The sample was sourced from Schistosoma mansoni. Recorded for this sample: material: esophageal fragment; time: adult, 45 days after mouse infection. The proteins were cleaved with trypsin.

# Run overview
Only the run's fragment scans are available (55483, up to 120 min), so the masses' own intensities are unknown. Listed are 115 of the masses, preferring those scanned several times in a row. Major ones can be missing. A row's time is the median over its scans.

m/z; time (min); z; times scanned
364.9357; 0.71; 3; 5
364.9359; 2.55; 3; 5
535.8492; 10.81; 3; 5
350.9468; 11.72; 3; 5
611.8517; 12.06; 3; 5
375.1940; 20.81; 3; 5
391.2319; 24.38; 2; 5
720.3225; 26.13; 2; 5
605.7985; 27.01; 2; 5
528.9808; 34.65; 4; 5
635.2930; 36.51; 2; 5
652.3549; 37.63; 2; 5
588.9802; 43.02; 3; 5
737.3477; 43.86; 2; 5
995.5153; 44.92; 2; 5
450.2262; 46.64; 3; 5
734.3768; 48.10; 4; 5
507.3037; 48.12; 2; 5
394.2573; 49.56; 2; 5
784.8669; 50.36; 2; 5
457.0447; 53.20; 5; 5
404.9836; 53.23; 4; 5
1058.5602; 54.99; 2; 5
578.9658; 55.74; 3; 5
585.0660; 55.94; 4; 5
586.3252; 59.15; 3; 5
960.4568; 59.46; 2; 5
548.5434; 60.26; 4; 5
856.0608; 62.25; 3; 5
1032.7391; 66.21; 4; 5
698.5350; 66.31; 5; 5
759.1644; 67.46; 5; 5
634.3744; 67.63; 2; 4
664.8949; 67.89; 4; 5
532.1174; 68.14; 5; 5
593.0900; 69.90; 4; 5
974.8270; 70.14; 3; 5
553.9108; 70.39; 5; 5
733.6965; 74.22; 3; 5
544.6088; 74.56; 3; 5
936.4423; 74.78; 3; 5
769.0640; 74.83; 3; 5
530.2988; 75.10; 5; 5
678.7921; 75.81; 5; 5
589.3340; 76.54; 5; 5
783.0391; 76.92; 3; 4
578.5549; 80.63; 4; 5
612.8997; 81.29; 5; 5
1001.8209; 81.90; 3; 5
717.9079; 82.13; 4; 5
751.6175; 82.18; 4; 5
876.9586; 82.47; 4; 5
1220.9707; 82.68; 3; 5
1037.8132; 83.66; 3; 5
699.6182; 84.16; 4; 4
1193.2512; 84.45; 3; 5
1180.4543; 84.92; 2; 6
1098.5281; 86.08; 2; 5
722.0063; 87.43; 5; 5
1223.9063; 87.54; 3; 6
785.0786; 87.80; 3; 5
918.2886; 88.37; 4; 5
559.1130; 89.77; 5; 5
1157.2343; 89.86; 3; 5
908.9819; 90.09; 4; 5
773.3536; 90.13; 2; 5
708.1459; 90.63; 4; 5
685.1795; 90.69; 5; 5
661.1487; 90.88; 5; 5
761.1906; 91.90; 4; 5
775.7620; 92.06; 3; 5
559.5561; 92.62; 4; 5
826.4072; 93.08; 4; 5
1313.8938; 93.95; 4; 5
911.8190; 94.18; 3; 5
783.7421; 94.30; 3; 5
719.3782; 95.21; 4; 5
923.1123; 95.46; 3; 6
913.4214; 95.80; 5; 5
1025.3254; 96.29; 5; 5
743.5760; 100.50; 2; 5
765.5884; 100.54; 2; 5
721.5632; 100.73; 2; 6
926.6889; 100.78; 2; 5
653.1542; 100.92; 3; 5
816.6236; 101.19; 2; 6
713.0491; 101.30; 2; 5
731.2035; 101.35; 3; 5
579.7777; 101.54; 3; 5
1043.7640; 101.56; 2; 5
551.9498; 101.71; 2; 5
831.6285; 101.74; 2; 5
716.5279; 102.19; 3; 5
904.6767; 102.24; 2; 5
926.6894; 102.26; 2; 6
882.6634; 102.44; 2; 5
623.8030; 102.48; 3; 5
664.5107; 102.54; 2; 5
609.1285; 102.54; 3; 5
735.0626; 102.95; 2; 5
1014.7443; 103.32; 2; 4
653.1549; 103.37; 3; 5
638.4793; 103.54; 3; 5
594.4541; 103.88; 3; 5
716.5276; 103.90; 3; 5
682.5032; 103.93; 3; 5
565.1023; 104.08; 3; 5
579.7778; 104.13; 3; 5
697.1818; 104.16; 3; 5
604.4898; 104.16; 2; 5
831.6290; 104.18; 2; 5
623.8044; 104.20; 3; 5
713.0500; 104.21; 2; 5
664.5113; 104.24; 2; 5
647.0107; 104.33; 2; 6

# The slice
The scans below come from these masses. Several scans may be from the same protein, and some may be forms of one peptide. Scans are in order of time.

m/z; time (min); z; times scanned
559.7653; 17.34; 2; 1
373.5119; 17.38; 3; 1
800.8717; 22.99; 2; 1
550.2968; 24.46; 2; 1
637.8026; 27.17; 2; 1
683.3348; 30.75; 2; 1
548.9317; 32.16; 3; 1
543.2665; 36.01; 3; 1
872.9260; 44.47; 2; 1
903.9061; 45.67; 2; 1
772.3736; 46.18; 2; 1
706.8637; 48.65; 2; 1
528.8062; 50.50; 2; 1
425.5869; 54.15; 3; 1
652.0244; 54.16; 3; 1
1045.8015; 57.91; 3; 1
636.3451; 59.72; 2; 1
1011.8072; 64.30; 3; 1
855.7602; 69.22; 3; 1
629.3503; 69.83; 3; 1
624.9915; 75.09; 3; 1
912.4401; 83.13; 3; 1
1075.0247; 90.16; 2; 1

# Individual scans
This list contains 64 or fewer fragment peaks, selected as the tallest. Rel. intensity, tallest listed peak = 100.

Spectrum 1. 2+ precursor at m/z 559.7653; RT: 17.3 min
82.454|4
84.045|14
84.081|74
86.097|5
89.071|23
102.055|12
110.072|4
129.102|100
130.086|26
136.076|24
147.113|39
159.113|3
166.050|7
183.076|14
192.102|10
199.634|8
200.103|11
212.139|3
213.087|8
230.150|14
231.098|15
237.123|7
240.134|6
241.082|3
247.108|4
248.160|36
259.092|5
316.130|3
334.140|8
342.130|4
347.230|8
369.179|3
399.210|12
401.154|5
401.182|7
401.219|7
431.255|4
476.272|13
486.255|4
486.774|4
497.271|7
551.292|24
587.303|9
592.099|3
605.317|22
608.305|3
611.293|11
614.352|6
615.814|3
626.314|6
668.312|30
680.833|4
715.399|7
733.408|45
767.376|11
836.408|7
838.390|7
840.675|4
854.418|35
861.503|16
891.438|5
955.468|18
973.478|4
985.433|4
Interpretation: YTSVGPDHSR
Match confidence: confident
From: RNA helicase (G4V825)
Assigned peaks: 854.418 [y_8], 668.312 [y_6], 136.076 [Imm-Y], 955.468 [y_9], 399.210 [y_3], 611.293 [y_5], 767.376 [y_7], 334.140 [b_3-H2O], 237.123 [a_2], 836.408 [y_8-H2O], 247.108 [b_2-H2O], 110.072 [Imm-H], 369.179 [VGPD internal]

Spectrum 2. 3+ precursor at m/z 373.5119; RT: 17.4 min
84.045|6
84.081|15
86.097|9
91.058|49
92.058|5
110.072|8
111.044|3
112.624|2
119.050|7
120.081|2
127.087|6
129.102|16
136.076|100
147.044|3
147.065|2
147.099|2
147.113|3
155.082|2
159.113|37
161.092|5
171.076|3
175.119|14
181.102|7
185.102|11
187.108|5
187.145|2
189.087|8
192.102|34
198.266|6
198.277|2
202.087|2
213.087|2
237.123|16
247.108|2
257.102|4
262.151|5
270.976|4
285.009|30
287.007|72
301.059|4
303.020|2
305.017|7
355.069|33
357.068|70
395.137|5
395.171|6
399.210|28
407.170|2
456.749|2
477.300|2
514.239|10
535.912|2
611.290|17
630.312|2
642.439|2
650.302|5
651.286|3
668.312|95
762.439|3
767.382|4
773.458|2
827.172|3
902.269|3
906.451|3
Same neutral mass as scan 1, in a different charge state and at about the same time. Shared peaks include that scan's y_3, y_5, y_6 and y_7.
Interpretation: YTSVGPDHSR
Match confidence: confident
From: RNA helicase (G4V825)
Assigned peaks: 136.076 [Imm-Y], 668.312 [y_6], 399.210 [y_3], 611.290 [y_5], 237.123 [a_2], 175.119 [y_1], 514.239 [y_4], 110.072 [Imm-H], 262.151 [y_2], 650.302 [y_6-H2O], 767.382 [y_7], 651.286 [y_6-NH3], 247.108 [b_2-H2O], 407.170 [GPDH internal]

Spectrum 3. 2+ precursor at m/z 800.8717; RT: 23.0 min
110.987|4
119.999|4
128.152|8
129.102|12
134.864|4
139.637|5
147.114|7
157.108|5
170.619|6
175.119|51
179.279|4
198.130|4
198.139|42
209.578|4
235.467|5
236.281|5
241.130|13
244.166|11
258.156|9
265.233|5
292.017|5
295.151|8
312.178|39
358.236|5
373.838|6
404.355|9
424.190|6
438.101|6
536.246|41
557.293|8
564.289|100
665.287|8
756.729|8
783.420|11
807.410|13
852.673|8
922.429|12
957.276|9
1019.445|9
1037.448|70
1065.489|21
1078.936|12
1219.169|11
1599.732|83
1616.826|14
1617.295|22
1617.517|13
Interpretation: TRYDEEKDFNQR
Match confidence: confident
From: arginine--tRNA ligase (A0A3Q0KM63)
Assigned peaks: 564.289 [y_4], 1037.448 [b_8], 175.119 [y_1], 536.246 [b_4], 1065.489 [y_8], 807.410 [y_6], 241.130 [b_2-NH3], 922.429 [b_7], 258.156 [b_2], 1019.445 [b_8-H2O], 665.287 [b_5], 157.108 [y_1-H2O]

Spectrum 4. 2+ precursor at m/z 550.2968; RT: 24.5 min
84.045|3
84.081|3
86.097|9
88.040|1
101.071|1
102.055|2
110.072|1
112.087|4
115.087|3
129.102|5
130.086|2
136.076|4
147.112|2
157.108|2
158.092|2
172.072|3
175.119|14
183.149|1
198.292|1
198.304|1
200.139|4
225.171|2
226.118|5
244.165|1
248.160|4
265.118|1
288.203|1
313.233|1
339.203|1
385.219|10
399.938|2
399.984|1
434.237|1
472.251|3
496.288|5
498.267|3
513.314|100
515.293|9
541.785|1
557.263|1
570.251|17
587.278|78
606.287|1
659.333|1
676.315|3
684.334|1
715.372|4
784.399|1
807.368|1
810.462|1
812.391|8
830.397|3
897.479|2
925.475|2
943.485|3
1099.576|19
Interpretation: RLDSDPQLR
Match confidence: confident
From: RNA helicase (G4V825)
Assigned peaks: 513.314 [y_4], 587.278 [b_5], 570.251 [b_5-NH3], 175.119 [y_1], 385.219 [b_3], 86.097 [Imm-L/I], 812.391 [b_7], 226.118 [PQ internal], 496.288 [y_4-NH3], 715.372 [y_6], 112.087 [Imm-R-NH3], 830.397 [y_7], 84.045 [Imm-Q-NH3], 943.485 [y_8], 472.251 [b_4], 897.479 [a_8], 157.108 [y_1-H2O], 158.092 [y_1-NH3], 925.475 [b_8], 541.785 [precursor-NH3++], 684.334 [b_6], 88.040 [Imm-D], 288.203 [y_2], 784.399 [a_7], 339.203 [PQL internal], 101.071 [Imm-Q]

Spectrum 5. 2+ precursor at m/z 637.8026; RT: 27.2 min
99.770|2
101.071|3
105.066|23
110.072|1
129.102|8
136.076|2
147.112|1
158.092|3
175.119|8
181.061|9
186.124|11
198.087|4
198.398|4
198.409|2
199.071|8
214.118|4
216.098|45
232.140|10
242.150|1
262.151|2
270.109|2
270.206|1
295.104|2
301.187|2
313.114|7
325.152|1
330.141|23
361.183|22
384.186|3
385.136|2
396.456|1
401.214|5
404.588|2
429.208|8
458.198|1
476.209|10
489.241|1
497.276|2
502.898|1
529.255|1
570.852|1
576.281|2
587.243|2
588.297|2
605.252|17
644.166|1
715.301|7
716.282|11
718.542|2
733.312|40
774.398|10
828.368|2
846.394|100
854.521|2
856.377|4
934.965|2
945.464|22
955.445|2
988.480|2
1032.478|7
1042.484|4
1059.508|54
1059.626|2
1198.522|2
Interpretation: SQNVLQEDEGR
Match confidence: confident
From: arginine--tRNA ligase (A0A3Q0KM63)
Assigned peaks: 846.394 [y_7], 1059.508 [y_9], 216.098 [b_2], 733.312 [y_6], 330.141 [b_3], 945.464 [y_8], 361.183 [y_3], 605.252 [y_5], 186.124 [NV-CO internal], 716.282 [y_6-NH3], 232.140 [y_2], 476.209 [y_4], 175.119 [y_1], 429.208 [b_4], 199.071 [b_2-NH3], 715.301 [y_6-H2O], 313.114 [b_3-NH3], 401.214 [a_4], 214.118 [NV internal], 1042.484 [y_9-NH3], 198.087 [b_2-H2O], 158.092 [y_1-NH3], 101.071 [Imm-Q], 587.243 [y_5-H2O], 458.198 [y_4-H2O], 242.150 [LQ internal]

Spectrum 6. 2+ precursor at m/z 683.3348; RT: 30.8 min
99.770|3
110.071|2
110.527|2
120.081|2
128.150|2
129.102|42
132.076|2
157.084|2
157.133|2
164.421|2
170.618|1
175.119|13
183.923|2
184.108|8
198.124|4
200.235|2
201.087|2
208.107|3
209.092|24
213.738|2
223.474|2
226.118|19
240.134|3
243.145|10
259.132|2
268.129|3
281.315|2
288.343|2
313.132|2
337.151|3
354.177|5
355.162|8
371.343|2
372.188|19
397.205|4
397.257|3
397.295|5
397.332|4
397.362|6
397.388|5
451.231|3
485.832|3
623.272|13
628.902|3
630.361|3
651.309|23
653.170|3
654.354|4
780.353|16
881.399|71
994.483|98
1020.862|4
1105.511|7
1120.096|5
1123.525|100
Interpretation: NKELTEAEFER
Match confidence: confident
From: arginine--tRNA ligase (A0A3Q0KM63)
Assigned peaks: 1123.525 [y_9], 994.483 [y_8], 881.399 [y_7], 651.309 [y_5], 226.118 [b_2-NH3], 372.188 [b_3], 780.353 [y_6], 175.119 [y_1], 243.145 [b_2], 355.162 [b_3-NH3], 1105.511 [y_9-H2O], 354.177 [b_3-H2O], 451.231 [y_3], 120.081 [Imm-F], 201.087 [EA internal]

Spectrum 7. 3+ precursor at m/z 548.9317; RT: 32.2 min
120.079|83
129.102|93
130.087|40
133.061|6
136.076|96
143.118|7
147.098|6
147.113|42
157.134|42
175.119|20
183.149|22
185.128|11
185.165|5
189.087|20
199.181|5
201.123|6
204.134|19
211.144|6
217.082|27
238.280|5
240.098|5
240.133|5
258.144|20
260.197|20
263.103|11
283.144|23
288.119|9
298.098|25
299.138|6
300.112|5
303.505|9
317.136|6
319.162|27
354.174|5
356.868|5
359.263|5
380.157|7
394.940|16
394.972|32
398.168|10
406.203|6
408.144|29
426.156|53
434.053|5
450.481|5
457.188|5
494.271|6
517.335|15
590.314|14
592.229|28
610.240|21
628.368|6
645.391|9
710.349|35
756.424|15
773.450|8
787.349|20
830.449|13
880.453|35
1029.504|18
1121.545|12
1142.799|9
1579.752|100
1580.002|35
Interpretation: HC[Carbamidomethyl]QPSFDQQSAVIK
Match confidence: confident
From: Serine/threonine kinase (A0A5K4EUF5)
Assigned peaks: 129.102 [y_1-H2O], 120.079 [Imm-F], 426.156 [b_3], 147.113 [y_1], 130.087 [y_1-NH3], 408.144 [b_3-H2O], 592.229 [b_5-H2O], 298.098 [b_2], 610.240 [b_5], 260.197 [y_2], 258.144 [SAV internal], 756.424 [y_7-NH3], 517.335 [y_5], 645.391 [y_6], 773.450 [y_7], 628.368 [y_6-NH3], 359.263 [y_3], 240.133 [SAV-H2O internal]

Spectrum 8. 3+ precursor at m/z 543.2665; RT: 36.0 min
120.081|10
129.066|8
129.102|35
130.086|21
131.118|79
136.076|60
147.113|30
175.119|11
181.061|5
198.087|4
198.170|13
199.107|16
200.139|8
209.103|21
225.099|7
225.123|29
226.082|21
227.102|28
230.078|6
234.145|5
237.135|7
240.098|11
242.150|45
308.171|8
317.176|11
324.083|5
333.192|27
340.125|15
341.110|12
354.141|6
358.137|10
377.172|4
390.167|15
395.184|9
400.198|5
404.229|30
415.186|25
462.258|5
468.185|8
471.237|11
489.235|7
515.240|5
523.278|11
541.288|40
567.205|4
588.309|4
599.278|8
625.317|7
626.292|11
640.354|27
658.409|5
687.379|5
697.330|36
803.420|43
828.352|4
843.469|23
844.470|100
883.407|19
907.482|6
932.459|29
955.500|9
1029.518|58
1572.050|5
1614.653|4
Interpretation: LQQNDPEYVHAWK
Match confidence: confident
From: arginine--tRNA ligase (A0A3Q0KM63)
Assigned peaks: 136.076 [Imm-Y], 1029.518 [y_8], 242.150 [b_2], 803.420 [y_6], 541.288 [y_4], 697.330 [PEYVHA internal], 129.102 [y_1-H2O], 147.113 [y_1], 404.229 [y_3], 932.459 [y_7], 225.123 [b_2-NH3], 333.192 [y_2], 640.354 [y_5], 130.086 [y_1-NH3], 390.167 [PEY internal], 626.292 [PEYVH internal], 471.237 [YVHA internal], 523.278 [y_4-H2O], 358.137 [QND internal], 395.184 [HAW internal], 308.171 [VHA internal], 599.278 [b_5], 489.235 [PEYV internal], 400.198 [YVH internal]

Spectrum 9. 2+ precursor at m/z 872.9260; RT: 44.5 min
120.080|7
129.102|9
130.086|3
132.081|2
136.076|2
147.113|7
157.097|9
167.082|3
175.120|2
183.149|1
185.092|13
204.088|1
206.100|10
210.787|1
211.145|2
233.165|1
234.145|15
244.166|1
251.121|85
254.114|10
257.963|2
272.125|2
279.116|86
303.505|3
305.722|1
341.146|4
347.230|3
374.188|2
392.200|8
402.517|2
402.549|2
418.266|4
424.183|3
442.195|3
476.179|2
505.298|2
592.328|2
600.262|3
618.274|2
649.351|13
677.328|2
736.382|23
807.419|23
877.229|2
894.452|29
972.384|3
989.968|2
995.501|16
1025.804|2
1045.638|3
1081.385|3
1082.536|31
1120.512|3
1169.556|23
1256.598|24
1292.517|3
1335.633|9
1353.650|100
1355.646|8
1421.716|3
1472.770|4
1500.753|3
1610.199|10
Interpretation: MFLPSSSTSASGSSALSK
Match confidence: confident
From: Serine/threonine kinase (A0A5K4EUF5)
Assigned peaks: 1353.650 [y_15], 279.116 [b_2], 251.121 [a_2], 1082.536 [y_12], 894.452 [y_10], 1256.598 [y_14], 1169.556 [y_13], 807.419 [y_9], 736.382 [y_8], 995.501 [y_11], 234.145 [y_2], 649.351 [y_7], 185.092 [PS internal], 254.114 [PSS-H2O internal], 129.102 [y_1-H2O], 157.097 [PS-CO internal], 1335.633 [y_15-H2O], 392.200 [b_3], 120.080 [Imm-F], 147.113 [y_1], 418.266 [y_4], 167.082 [PS-H2O internal], 130.086 [y_1-NH3], 347.230 [y_3], 592.328 [y_6], 677.328 [y_15++], 505.298 [y_5], 272.125 [PSS internal], 374.188 [b_3-H2O], 211.145 [LP internal], 183.149 [LP-CO internal]

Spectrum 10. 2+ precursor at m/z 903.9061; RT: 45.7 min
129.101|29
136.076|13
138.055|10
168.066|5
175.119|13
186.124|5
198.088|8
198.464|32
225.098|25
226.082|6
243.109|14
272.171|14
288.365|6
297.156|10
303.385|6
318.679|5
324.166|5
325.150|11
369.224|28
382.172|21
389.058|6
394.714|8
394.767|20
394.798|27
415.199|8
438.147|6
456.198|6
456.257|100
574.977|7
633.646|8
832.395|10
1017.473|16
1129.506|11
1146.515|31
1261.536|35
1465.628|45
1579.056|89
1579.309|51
Interpretation: QNVGFDEANNFDSPPR
Match confidence: confident
From: RNA helicase (G4V825)
Assigned peaks: 456.257 [y_4], 1465.628 [y_13], 1261.536 [y_11], 1146.515 [y_10], 369.224 [y_3], 225.098 [b_2-H2O], 382.172 [b_4-NH3], 1017.473 [y_9], 243.109 [b_2], 272.171 [y_2], 175.119 [y_1], 325.150 [b_3-NH3], 832.395 [y_7], 226.082 [b_2-NH3], 324.166 [b_3-H2O]

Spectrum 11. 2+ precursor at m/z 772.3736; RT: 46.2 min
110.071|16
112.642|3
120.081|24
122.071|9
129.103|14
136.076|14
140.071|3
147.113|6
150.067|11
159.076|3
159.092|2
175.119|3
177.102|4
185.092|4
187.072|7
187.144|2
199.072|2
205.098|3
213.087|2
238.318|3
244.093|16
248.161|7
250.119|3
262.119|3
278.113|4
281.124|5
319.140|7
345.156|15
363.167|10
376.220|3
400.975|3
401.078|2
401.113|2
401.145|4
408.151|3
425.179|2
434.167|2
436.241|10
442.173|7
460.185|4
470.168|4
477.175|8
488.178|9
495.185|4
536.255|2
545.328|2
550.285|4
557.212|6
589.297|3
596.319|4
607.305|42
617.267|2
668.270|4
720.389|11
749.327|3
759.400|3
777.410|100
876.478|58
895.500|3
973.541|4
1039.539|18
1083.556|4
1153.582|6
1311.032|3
Interpretation: ADGFNYVGIGNSTTK
Match confidence: confident
From: RNA helicase (G4V825)
Assigned peaks: 777.410 [y_8], 876.478 [y_9], 607.305 [y_6], 120.081 [Imm-F], 1039.539 [y_10], 244.093 [b_3], 129.103 [y_1-H2O], 136.076 [Imm-Y], 720.389 [y_7], 436.241 [y_4], 488.178 [b_5-NH3], 248.161 [y_2], 187.072 [b_2], 319.140 [GFN internal], 147.113 [y_1], 1153.582 [y_11], 278.113 [NY internal], 668.270 [b_6], 550.285 [y_5], 177.102 [GF-CO internal], 262.119 [FN internal], 749.327 [b_7-H2O], 250.119 [NY-CO internal], 759.400 [y_8-H2O], 205.098 [GF internal], 589.297 [y_6-H2O], 159.076 [a_2], 434.167 [DGFN internal]

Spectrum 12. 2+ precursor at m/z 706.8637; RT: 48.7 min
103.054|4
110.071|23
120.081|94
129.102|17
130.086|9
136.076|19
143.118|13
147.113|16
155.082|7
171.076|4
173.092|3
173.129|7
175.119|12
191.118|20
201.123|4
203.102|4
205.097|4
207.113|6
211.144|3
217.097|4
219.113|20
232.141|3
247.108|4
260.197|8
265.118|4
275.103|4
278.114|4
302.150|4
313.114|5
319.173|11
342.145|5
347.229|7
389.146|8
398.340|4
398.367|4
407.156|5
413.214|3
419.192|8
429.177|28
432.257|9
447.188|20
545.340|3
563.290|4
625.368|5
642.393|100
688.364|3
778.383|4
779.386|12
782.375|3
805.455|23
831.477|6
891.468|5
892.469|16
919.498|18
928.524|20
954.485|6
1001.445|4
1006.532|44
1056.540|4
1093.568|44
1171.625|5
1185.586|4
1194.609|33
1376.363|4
Interpretation: FATSSNYPLLSGR
Match confidence: confident
From: RNA helicase (G4V825)
Assigned peaks: 642.393 [y_6], 120.081 [Imm-F], 1006.532 [y_9], 1093.568 [y_10], 1194.609 [y_11], 805.455 [y_7], 191.118 [a_2], 219.113 [b_2], 136.076 [Imm-Y], 919.498 [y_8], 175.119 [y_1], 319.173 [y_3], 432.257 [y_4], 173.129 [LS-CO internal], 155.082 [AT-H2O internal], 625.368 [y_6-NH3], 278.114 [NY internal], 201.123 [LS internal], 302.150 [b_3-H2O], 173.092 [AT internal], 211.144 [PL internal], 232.141 [y_2], 545.340 [y_5]

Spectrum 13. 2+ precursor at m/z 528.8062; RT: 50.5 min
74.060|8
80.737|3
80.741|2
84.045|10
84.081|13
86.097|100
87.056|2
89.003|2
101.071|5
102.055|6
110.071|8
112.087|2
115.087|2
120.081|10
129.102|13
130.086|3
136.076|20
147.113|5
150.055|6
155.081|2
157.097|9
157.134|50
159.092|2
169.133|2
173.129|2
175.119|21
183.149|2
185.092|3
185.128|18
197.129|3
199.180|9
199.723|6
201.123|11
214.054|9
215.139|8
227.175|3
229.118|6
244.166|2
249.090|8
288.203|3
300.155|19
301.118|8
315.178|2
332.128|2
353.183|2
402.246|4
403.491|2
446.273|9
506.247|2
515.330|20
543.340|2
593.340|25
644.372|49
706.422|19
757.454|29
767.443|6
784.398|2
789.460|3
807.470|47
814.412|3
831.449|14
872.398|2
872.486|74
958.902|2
Interpretation: ALDIELQVR
Match confidence: confident
From: Serine/threonine kinase (A0A5K4EUF5)
Assigned peaks: 86.097 [Imm-L/I], 872.486 [y_7], 157.134 [a_2], 644.372 [y_5], 757.454 [y_6], 175.119 [y_1], 515.330 [y_4], 300.155 [b_3], 185.128 [b_2], 201.123 [LD-CO internal], 84.045 [Imm-E-H2O], 102.055 [Imm-E], 229.118 [LD internal], 101.071 [Imm-Q], 402.246 [y_3], 112.087 [Imm-R-NH3]
Probably co-isolated: TM[Oxidation]TLFSALR, 2+, precursor 528.28. Ions: 249.090 [b_2], 288.203 [y_2], 446.273 [y_4], 593.340 [y_5], 706.422 [y_6], 807.470 [y_7]

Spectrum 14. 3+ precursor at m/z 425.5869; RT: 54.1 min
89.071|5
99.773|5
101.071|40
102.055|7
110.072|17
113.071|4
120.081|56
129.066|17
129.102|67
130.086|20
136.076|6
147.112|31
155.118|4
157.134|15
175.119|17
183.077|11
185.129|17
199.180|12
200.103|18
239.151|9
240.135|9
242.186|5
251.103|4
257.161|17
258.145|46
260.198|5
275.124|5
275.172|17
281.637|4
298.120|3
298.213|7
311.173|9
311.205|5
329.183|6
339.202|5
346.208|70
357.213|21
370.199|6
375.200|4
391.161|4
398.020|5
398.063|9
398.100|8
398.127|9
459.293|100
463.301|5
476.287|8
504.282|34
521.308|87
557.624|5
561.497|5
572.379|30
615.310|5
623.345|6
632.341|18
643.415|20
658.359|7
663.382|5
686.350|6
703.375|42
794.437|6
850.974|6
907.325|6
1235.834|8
Interpretation: KLDFQALLAQK
Match confidence: confident
From: Serine/threonine kinase (A0A5K4EUF5)
Assigned peaks: 459.293 [y_4], 346.208 [y_3], 129.102 [y_1-H2O], 120.081 [Imm-F], 258.145 [y_2-NH3], 703.375 [b_6], 101.071 [Imm-Q], 504.282 [b_4], 147.112 [y_1], 572.379 [y_5], 357.213 [b_3], 130.086 [y_1-NH3], 643.415 [y_6], 632.341 [b_5], 200.103 [QA internal], 275.172 [y_2], 185.129 [AL internal], 257.161 [y_2-H2O], 157.134 [AL-CO internal], 476.287 [a_4], 298.213 [ALL internal], 686.350 [b_6-NH3], 329.183 [y_3-NH3], 615.310 [b_5-NH3], 242.186 [b_2], 339.202 [b_3-H2O], 391.161 [DFQ internal]

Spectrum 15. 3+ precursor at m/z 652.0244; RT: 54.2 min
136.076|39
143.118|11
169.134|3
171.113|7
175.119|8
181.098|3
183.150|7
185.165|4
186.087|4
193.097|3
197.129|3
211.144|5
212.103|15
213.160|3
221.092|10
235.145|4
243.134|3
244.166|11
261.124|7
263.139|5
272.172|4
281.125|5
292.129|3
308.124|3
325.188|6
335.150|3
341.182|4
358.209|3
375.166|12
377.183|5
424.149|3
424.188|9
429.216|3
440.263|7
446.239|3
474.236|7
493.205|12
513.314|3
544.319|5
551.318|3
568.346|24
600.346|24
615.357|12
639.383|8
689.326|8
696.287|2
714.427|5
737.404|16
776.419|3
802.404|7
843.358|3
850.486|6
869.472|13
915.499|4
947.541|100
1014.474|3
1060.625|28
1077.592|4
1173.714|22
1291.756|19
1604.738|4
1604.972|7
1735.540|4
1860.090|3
Interpretation: YGSPNYVILPLHSQIPR
Match confidence: confident
From: RNA helicase (G4V825)
Assigned peaks: 947.541 [y_8], 136.076 [Imm-Y], 1060.625 [y_9], 600.346 [y_5], 1173.714 [y_10], 737.404 [y_6], 212.103 [PN internal], 375.166 [PNY internal], 221.092 [b_2], 175.119 [y_1], 183.150 [LP-CO internal], 474.236 [PNYV internal], 850.486 [y_7], 377.183 [NYV internal], 263.139 [YV internal], 211.144 [LP internal], 235.145 [YV-CO internal], 272.172 [y_2], 185.165 [VI-CO internal], 213.160 [VI internal], 308.124 [b_3], 513.314 [y_4], 193.097 [a_2]

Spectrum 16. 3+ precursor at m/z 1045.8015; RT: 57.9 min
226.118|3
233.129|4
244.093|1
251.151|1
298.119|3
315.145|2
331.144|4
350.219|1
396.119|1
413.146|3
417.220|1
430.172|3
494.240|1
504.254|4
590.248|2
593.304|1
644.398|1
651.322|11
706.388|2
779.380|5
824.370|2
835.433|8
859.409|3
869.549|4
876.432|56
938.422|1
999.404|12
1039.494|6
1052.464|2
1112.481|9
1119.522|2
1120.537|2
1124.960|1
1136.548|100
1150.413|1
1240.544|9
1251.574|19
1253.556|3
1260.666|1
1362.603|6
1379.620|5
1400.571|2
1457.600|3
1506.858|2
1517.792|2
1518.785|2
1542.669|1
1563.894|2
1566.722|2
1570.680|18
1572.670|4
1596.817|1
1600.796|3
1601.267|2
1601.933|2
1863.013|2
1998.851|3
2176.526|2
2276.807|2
Interpretation: STDSEQVHDIQC[Carbamidomethyl]GLWQDPYPQFSNQR
Match confidence: confident
From: RNA helicase (G4V825)
Assigned peaks: 1136.548 [y_9], 876.432 [y_7], 1251.574 [y_10], 1570.680 [b_14], 999.404 [b_9], 651.322 [y_5], 1112.481 [b_10], 1240.544 [b_11], 1362.603 [y_11-NH3], 1039.494 [y_8], 1379.620 [y_11], 779.380 [y_6], 504.254 [y_4], 331.144 [C[Carbamidomethyl]GL internal], 1457.600 [b_13], 226.118 [PQ internal], 430.172 [WQD internal], 859.409 [y_7-NH3], 315.145 [WQ internal], 1400.571 [b_12], 1119.522 [y_9-NH3], 417.220 [y_3], 244.093 [QD internal]

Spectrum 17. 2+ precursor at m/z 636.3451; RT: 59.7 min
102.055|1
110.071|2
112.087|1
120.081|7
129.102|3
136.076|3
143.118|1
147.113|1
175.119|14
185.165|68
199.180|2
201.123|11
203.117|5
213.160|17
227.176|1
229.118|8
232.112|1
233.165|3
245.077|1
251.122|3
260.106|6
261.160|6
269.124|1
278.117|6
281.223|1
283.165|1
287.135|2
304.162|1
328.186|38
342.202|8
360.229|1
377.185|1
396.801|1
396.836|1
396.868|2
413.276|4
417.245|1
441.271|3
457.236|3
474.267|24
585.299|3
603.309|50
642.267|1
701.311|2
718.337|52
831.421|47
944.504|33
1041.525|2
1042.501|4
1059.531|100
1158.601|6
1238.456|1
Interpretation: LVDLLDEGLER
Match confidence: confident
From: arginine--tRNA ligase (A0A3Q0KM63)
Assigned peaks: 1059.531 [y_9], 185.165 [a_2], 718.337 [y_6], 603.309 [y_5], 831.421 [y_7], 328.186 [b_3], 944.504 [y_8], 474.267 [y_4], 213.160 [b_2], 175.119 [y_1], 201.123 [DL-CO internal], 342.202 [DLL internal], 229.118 [DL internal], 1158.601 [y_10], 413.276 [a_4], 1042.501 [y_9-NH3], 441.271 [b_4], 585.299 [y_5-H2O], 457.236 [y_4-NH3], 199.180 [LL-CO internal], 287.135 [y_2-NH3], 701.311 [y_6-NH3], 1041.525 [y_9-H2O], 417.245 [y_3], 304.162 [y_2], 112.087 [Imm-R-NH3], 102.055 [Imm-E], 227.176 [LL internal], 245.077 [DE internal]

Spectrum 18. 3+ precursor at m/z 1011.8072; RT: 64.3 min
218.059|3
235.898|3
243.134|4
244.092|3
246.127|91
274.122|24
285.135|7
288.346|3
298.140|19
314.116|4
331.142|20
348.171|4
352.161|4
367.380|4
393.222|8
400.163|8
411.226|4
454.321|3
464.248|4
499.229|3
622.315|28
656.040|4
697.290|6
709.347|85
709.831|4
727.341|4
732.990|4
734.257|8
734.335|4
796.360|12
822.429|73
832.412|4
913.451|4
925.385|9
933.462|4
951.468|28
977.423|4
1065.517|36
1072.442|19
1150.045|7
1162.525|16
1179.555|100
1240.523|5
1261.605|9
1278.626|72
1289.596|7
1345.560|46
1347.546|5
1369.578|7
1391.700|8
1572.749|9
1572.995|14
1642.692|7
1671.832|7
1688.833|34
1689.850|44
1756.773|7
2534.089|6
Interpretation: C[Carbamidomethyl]LGC[Carbamidomethyl]QDIVDHFPAEIVNNELSGTSTTR
Match confidence: confident
From: Serine/threonine kinase (A0A5K4EUF5)
Assigned peaks: 1179.555 [y_11], 246.127 [a_2], 709.347 [y_7], 822.429 [y_8], 1278.626 [y_12], 1345.560 [b_11], 1689.850 [y_16 isotope], 1065.517 [y_10], 1688.833 [y_16], 622.315 [y_6], 951.468 [y_9], 274.122 [b_2], 331.142 [b_3], 298.140 [PAE internal], 1162.525 [y_11-NH3], 1261.605 [y_12-NH3], 1391.700 [y_13], 734.257 [b_6], 400.163 [DHF internal], 1671.832 [y_16-NH3], 1642.692 [b_14], 285.135 [HF internal], 352.161 [VDH internal], 933.462 [y_9-H2O], 411.226 [PAEI internal], 243.134 [EI internal], 464.248 [y_4], 244.092 [QD internal], 499.229 [VDHF internal], 218.059 [GC[Carbamidomethyl] internal]

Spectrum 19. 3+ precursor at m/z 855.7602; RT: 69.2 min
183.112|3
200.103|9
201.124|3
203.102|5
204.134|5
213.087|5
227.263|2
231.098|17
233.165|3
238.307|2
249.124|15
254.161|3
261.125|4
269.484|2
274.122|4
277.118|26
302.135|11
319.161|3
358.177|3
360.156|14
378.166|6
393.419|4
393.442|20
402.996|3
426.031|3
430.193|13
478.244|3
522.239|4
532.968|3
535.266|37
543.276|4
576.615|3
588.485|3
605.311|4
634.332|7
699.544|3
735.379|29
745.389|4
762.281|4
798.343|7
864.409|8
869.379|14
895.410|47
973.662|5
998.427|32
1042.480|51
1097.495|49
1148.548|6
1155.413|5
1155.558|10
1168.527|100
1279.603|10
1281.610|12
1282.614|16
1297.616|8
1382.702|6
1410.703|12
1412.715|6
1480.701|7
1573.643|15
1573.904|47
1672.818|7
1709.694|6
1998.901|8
Interpretation: FETVYPRPYGSILFC[Carbamidomethyl]TVGTMAR
Match confidence: confident
From: RNA helicase (G4V825)
Assigned peaks: 1042.480 [y_9], 895.410 [y_8], 535.266 [y_5], 735.379 [y_7], 277.118 [b_2], 249.124 [a_2], 360.156 [b_3-H2O], 1410.703 [b_12], 1155.558 [y_10], 1279.603 [b_11-H2O], 1297.616 [b_11], 634.332 [y_6], 1672.818 [y_15], 1412.715 [y_13], 1382.702 [a_12], 378.166 [b_3], 522.239 [LFC[Carbamidomethyl]T internal], 478.244 [y_4]
Probably co-isolated: TEAQIAVEAFEEMSR, 2+, precursor 855.90. Ions: 231.098 [b_2], 302.135 [b_3], 430.193 [b_4], 543.276 [b_5], 798.343 [y_6], 869.379 [y_7], 998.427 [y_8], 1097.495 [y_9], 1168.527 [y_10], 1281.610 [y_11], 1480.701 [y_13]

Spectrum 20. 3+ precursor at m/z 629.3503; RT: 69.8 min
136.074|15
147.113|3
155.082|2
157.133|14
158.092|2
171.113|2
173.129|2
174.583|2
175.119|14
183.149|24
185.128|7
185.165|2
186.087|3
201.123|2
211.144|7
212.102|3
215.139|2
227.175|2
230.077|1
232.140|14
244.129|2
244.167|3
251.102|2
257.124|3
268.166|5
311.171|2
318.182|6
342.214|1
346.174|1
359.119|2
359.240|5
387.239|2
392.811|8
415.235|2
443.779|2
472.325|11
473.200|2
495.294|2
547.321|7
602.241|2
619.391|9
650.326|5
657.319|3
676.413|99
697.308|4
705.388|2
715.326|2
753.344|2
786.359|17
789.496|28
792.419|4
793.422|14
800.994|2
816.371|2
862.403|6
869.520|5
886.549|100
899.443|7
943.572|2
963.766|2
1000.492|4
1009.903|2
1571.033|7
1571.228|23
Interpretation: ALDKNDELTPLGFILAR
Match confidence: confident
From: RNA helicase (G4V825)
Assigned peaks: 886.549 [y_8], 676.413 [y_6], 789.496 [y_7], 183.149 [PL-CO internal], 786.359 [b_7], 157.133 [a_2], 175.119 [y_1], 472.325 [y_4], 619.391 [y_5], 899.443 [b_8], 211.144 [PL internal], 185.128 [b_2], 318.182 [LGF internal], 359.240 [y_3], 268.166 [PLG internal], 869.520 [y_8-NH3], 1000.492 [b_9], 657.319 [b_6], 244.129 [DK internal], 415.235 [PLGF internal], 215.139 [LT internal], 158.092 [y_1-NH3], 473.200 [DKND internal], 227.175 [IL internal], 443.779 [y_8++], 171.113 [LG internal], 359.119 [NDE internal], 230.077 [ND internal], 342.214 [y_3-NH3]
Probably co-isolated: GQAFVVFDDISSASTALR, 3+, precursor 628.65. Ions: 186.087 [b_2], 257.124 [b_3], 547.321 [y_5], 705.388 [y_7], 792.419 [y_8]

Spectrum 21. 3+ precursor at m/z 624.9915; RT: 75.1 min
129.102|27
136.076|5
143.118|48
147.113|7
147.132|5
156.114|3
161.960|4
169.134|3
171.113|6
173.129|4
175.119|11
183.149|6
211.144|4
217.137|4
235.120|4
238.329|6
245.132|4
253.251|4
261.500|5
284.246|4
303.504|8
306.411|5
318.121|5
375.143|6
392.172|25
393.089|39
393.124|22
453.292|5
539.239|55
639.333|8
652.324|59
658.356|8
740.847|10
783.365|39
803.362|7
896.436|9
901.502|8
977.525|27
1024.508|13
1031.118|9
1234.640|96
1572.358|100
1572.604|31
Interpretation: GLTMVHPIQLMLFGC[Carbamidomethyl]R
Match confidence: confident
From: RNA helicase (G4V825)
Assigned peaks: 1234.640 [y_10], 652.324 [y_5], 539.239 [y_4], 143.118 [a_2], 783.365 [y_6], 977.525 [b_9], 392.172 [y_3], 1024.508 [y_8], 175.119 [y_1], 639.333 [b_6], 171.113 [b_2], 183.149 [PI-CO internal], 375.143 [y_3-NH3], 318.121 [y_2-NH3], 211.144 [PI internal], 245.132 [LM internal], 235.120 [HP internal], 217.137 [LM-CO internal]

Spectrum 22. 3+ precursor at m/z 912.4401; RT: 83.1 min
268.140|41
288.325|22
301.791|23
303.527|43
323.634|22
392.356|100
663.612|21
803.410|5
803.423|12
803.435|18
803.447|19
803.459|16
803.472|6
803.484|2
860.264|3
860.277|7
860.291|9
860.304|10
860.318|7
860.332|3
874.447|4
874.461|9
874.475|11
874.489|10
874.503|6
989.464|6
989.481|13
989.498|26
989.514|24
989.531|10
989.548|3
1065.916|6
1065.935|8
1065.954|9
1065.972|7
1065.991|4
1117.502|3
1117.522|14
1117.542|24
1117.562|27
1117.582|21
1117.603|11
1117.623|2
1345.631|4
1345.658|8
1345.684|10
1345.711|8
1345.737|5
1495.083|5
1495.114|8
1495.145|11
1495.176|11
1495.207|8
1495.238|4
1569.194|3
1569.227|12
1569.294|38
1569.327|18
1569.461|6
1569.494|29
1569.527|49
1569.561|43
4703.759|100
Interpretation: [Gln->pyro-Glu]-QRPPLLDADQLNFSNFDYYSHLV
Match confidence: tentative
From: Serine/threonine kinase (A0A5K4EUF5), if the peptide is right
Assigned peaks: 268.140 [b_2], 1117.562 [b_10], 989.498 [b_9], 803.435 [b_7], 874.475 [b_8]

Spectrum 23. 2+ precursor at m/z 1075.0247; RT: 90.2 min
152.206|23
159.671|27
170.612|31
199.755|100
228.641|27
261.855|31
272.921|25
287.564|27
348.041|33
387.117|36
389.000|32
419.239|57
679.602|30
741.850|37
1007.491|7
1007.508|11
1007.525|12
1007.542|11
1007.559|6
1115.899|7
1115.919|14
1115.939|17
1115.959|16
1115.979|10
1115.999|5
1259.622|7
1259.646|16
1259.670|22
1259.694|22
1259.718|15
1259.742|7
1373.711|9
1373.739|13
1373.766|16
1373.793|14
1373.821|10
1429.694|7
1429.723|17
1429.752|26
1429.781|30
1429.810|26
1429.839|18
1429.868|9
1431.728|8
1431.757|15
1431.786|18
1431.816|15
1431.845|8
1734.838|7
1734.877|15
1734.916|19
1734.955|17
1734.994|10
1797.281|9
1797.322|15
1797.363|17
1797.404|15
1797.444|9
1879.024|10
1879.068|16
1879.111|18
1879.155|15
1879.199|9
Interpretation: SDDSSDIGIVVIDDWIPFR
Match confidence: tentative
From: RNA helicase (G4V825), if the peptide is right
Assigned peaks: 419.239 [y_3], 387.117 [b_4-H2O], 1429.781 [y_12], 1259.670 [y_10]

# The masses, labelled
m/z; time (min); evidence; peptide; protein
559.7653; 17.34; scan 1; YTSVGPDHSR; RNA helicase (G4V825)
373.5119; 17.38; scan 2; YTSVGPDHSR; RNA helicase (G4V825)
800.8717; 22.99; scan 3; TRYDEEKDFNQR; arginine--tRNA ligase (A0A3Q0KM63)
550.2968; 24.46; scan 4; RLDSDPQLR; RNA helicase (G4V825)
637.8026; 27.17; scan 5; SQNVLQEDEGR; arginine--tRNA ligase (A0A3Q0KM63)
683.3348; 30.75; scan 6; NKELTEAEFER; arginine--tRNA ligase (A0A3Q0KM63)
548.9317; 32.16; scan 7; HC[Carbamidomethyl]QPSFDQQSAVIK; Serine/threonine kinase (A0A5K4EUF5)
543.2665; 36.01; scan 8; LQQNDPEYVHAWK; arginine--tRNA ligase (A0A3Q0KM63)
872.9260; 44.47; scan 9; MFLPSSSTSASGSSALSK; Serine/threonine kinase (A0A5K4EUF5)
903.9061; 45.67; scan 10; QNVGFDEANNFDSPPR; RNA helicase (G4V825)
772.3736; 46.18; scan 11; ADGFNYVGIGNSTTK; RNA helicase (G4V825)
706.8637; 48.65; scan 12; FATSSNYPLLSGR; RNA helicase (G4V825)
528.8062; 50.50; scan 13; ALDIELQVR; Serine/threonine kinase (A0A5K4EUF5)
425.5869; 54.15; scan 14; KLDFQALLAQK; Serine/threonine kinase (A0A5K4EUF5)
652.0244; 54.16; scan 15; YGSPNYVILPLHSQIPR; RNA helicase (G4V825)
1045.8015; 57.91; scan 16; STDSEQVHDIQC[Carbamidomethyl]GLWQDPYPQFSNQR; RNA helicase (G4V825)
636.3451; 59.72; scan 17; LVDLLDEGLER; arginine--tRNA ligase (A0A3Q0KM63)
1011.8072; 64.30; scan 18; C[Carbamidomethyl]LGC[Carbamidomethyl]QDIVDHFPAEIVNNELSGTSTTR; Serine/threonine kinase (A0A5K4EUF5)
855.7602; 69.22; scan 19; FETVYPRPYGSILFC[Carbamidomethyl]TVGTMAR; RNA helicase (G4V825)
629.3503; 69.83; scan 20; ALDKNDELTPLGFILAR; RNA helicase (G4V825)
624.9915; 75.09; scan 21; GLTMVHPIQLMLFGC[Carbamidomethyl]R; RNA helicase (G4V825)
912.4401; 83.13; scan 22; [Gln->pyro-Glu]-QRPPLLDADQLNFSNFDYYSHLV (uncertain); Serine/threonine kinase (A0A5K4EUF5), if the peptide is right
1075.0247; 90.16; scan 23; SDDSSDIGIVVIDDWIPFR (uncertain); RNA helicase (G4V825), if the peptide is right

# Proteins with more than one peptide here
- Scans 1, 2, 4, 10, 11, 12, 15, 16, 19, 20 and 21: 10 peptides of RNA helicase (G4V825). These scans cover residues 45-59, 175-184, 348-356, 452-473, 656-672, 821-837, 1040-1055, 1134-1149, 1152-1164 and 1191-1216 of its 1289 residues. Scan 23 may belong here too.
- Scans 3, 5, 6, 8 and 17: 5 peptides of arginine--tRNA ligase (A0A3Q0KM63). These scans cover residues 80-91, 99-111, 154-164, 265-275 and 286-296 of its 462 residues.
- Scans 7, 9, 13, 14 and 18: 5 peptides of Serine/threonine kinase (A0A5K4EUF5). These scans cover residues 125-138, 156-164, 377-403, 470-487 and 1101-1111 of its 1167 residues. Scan 22 may belong here too.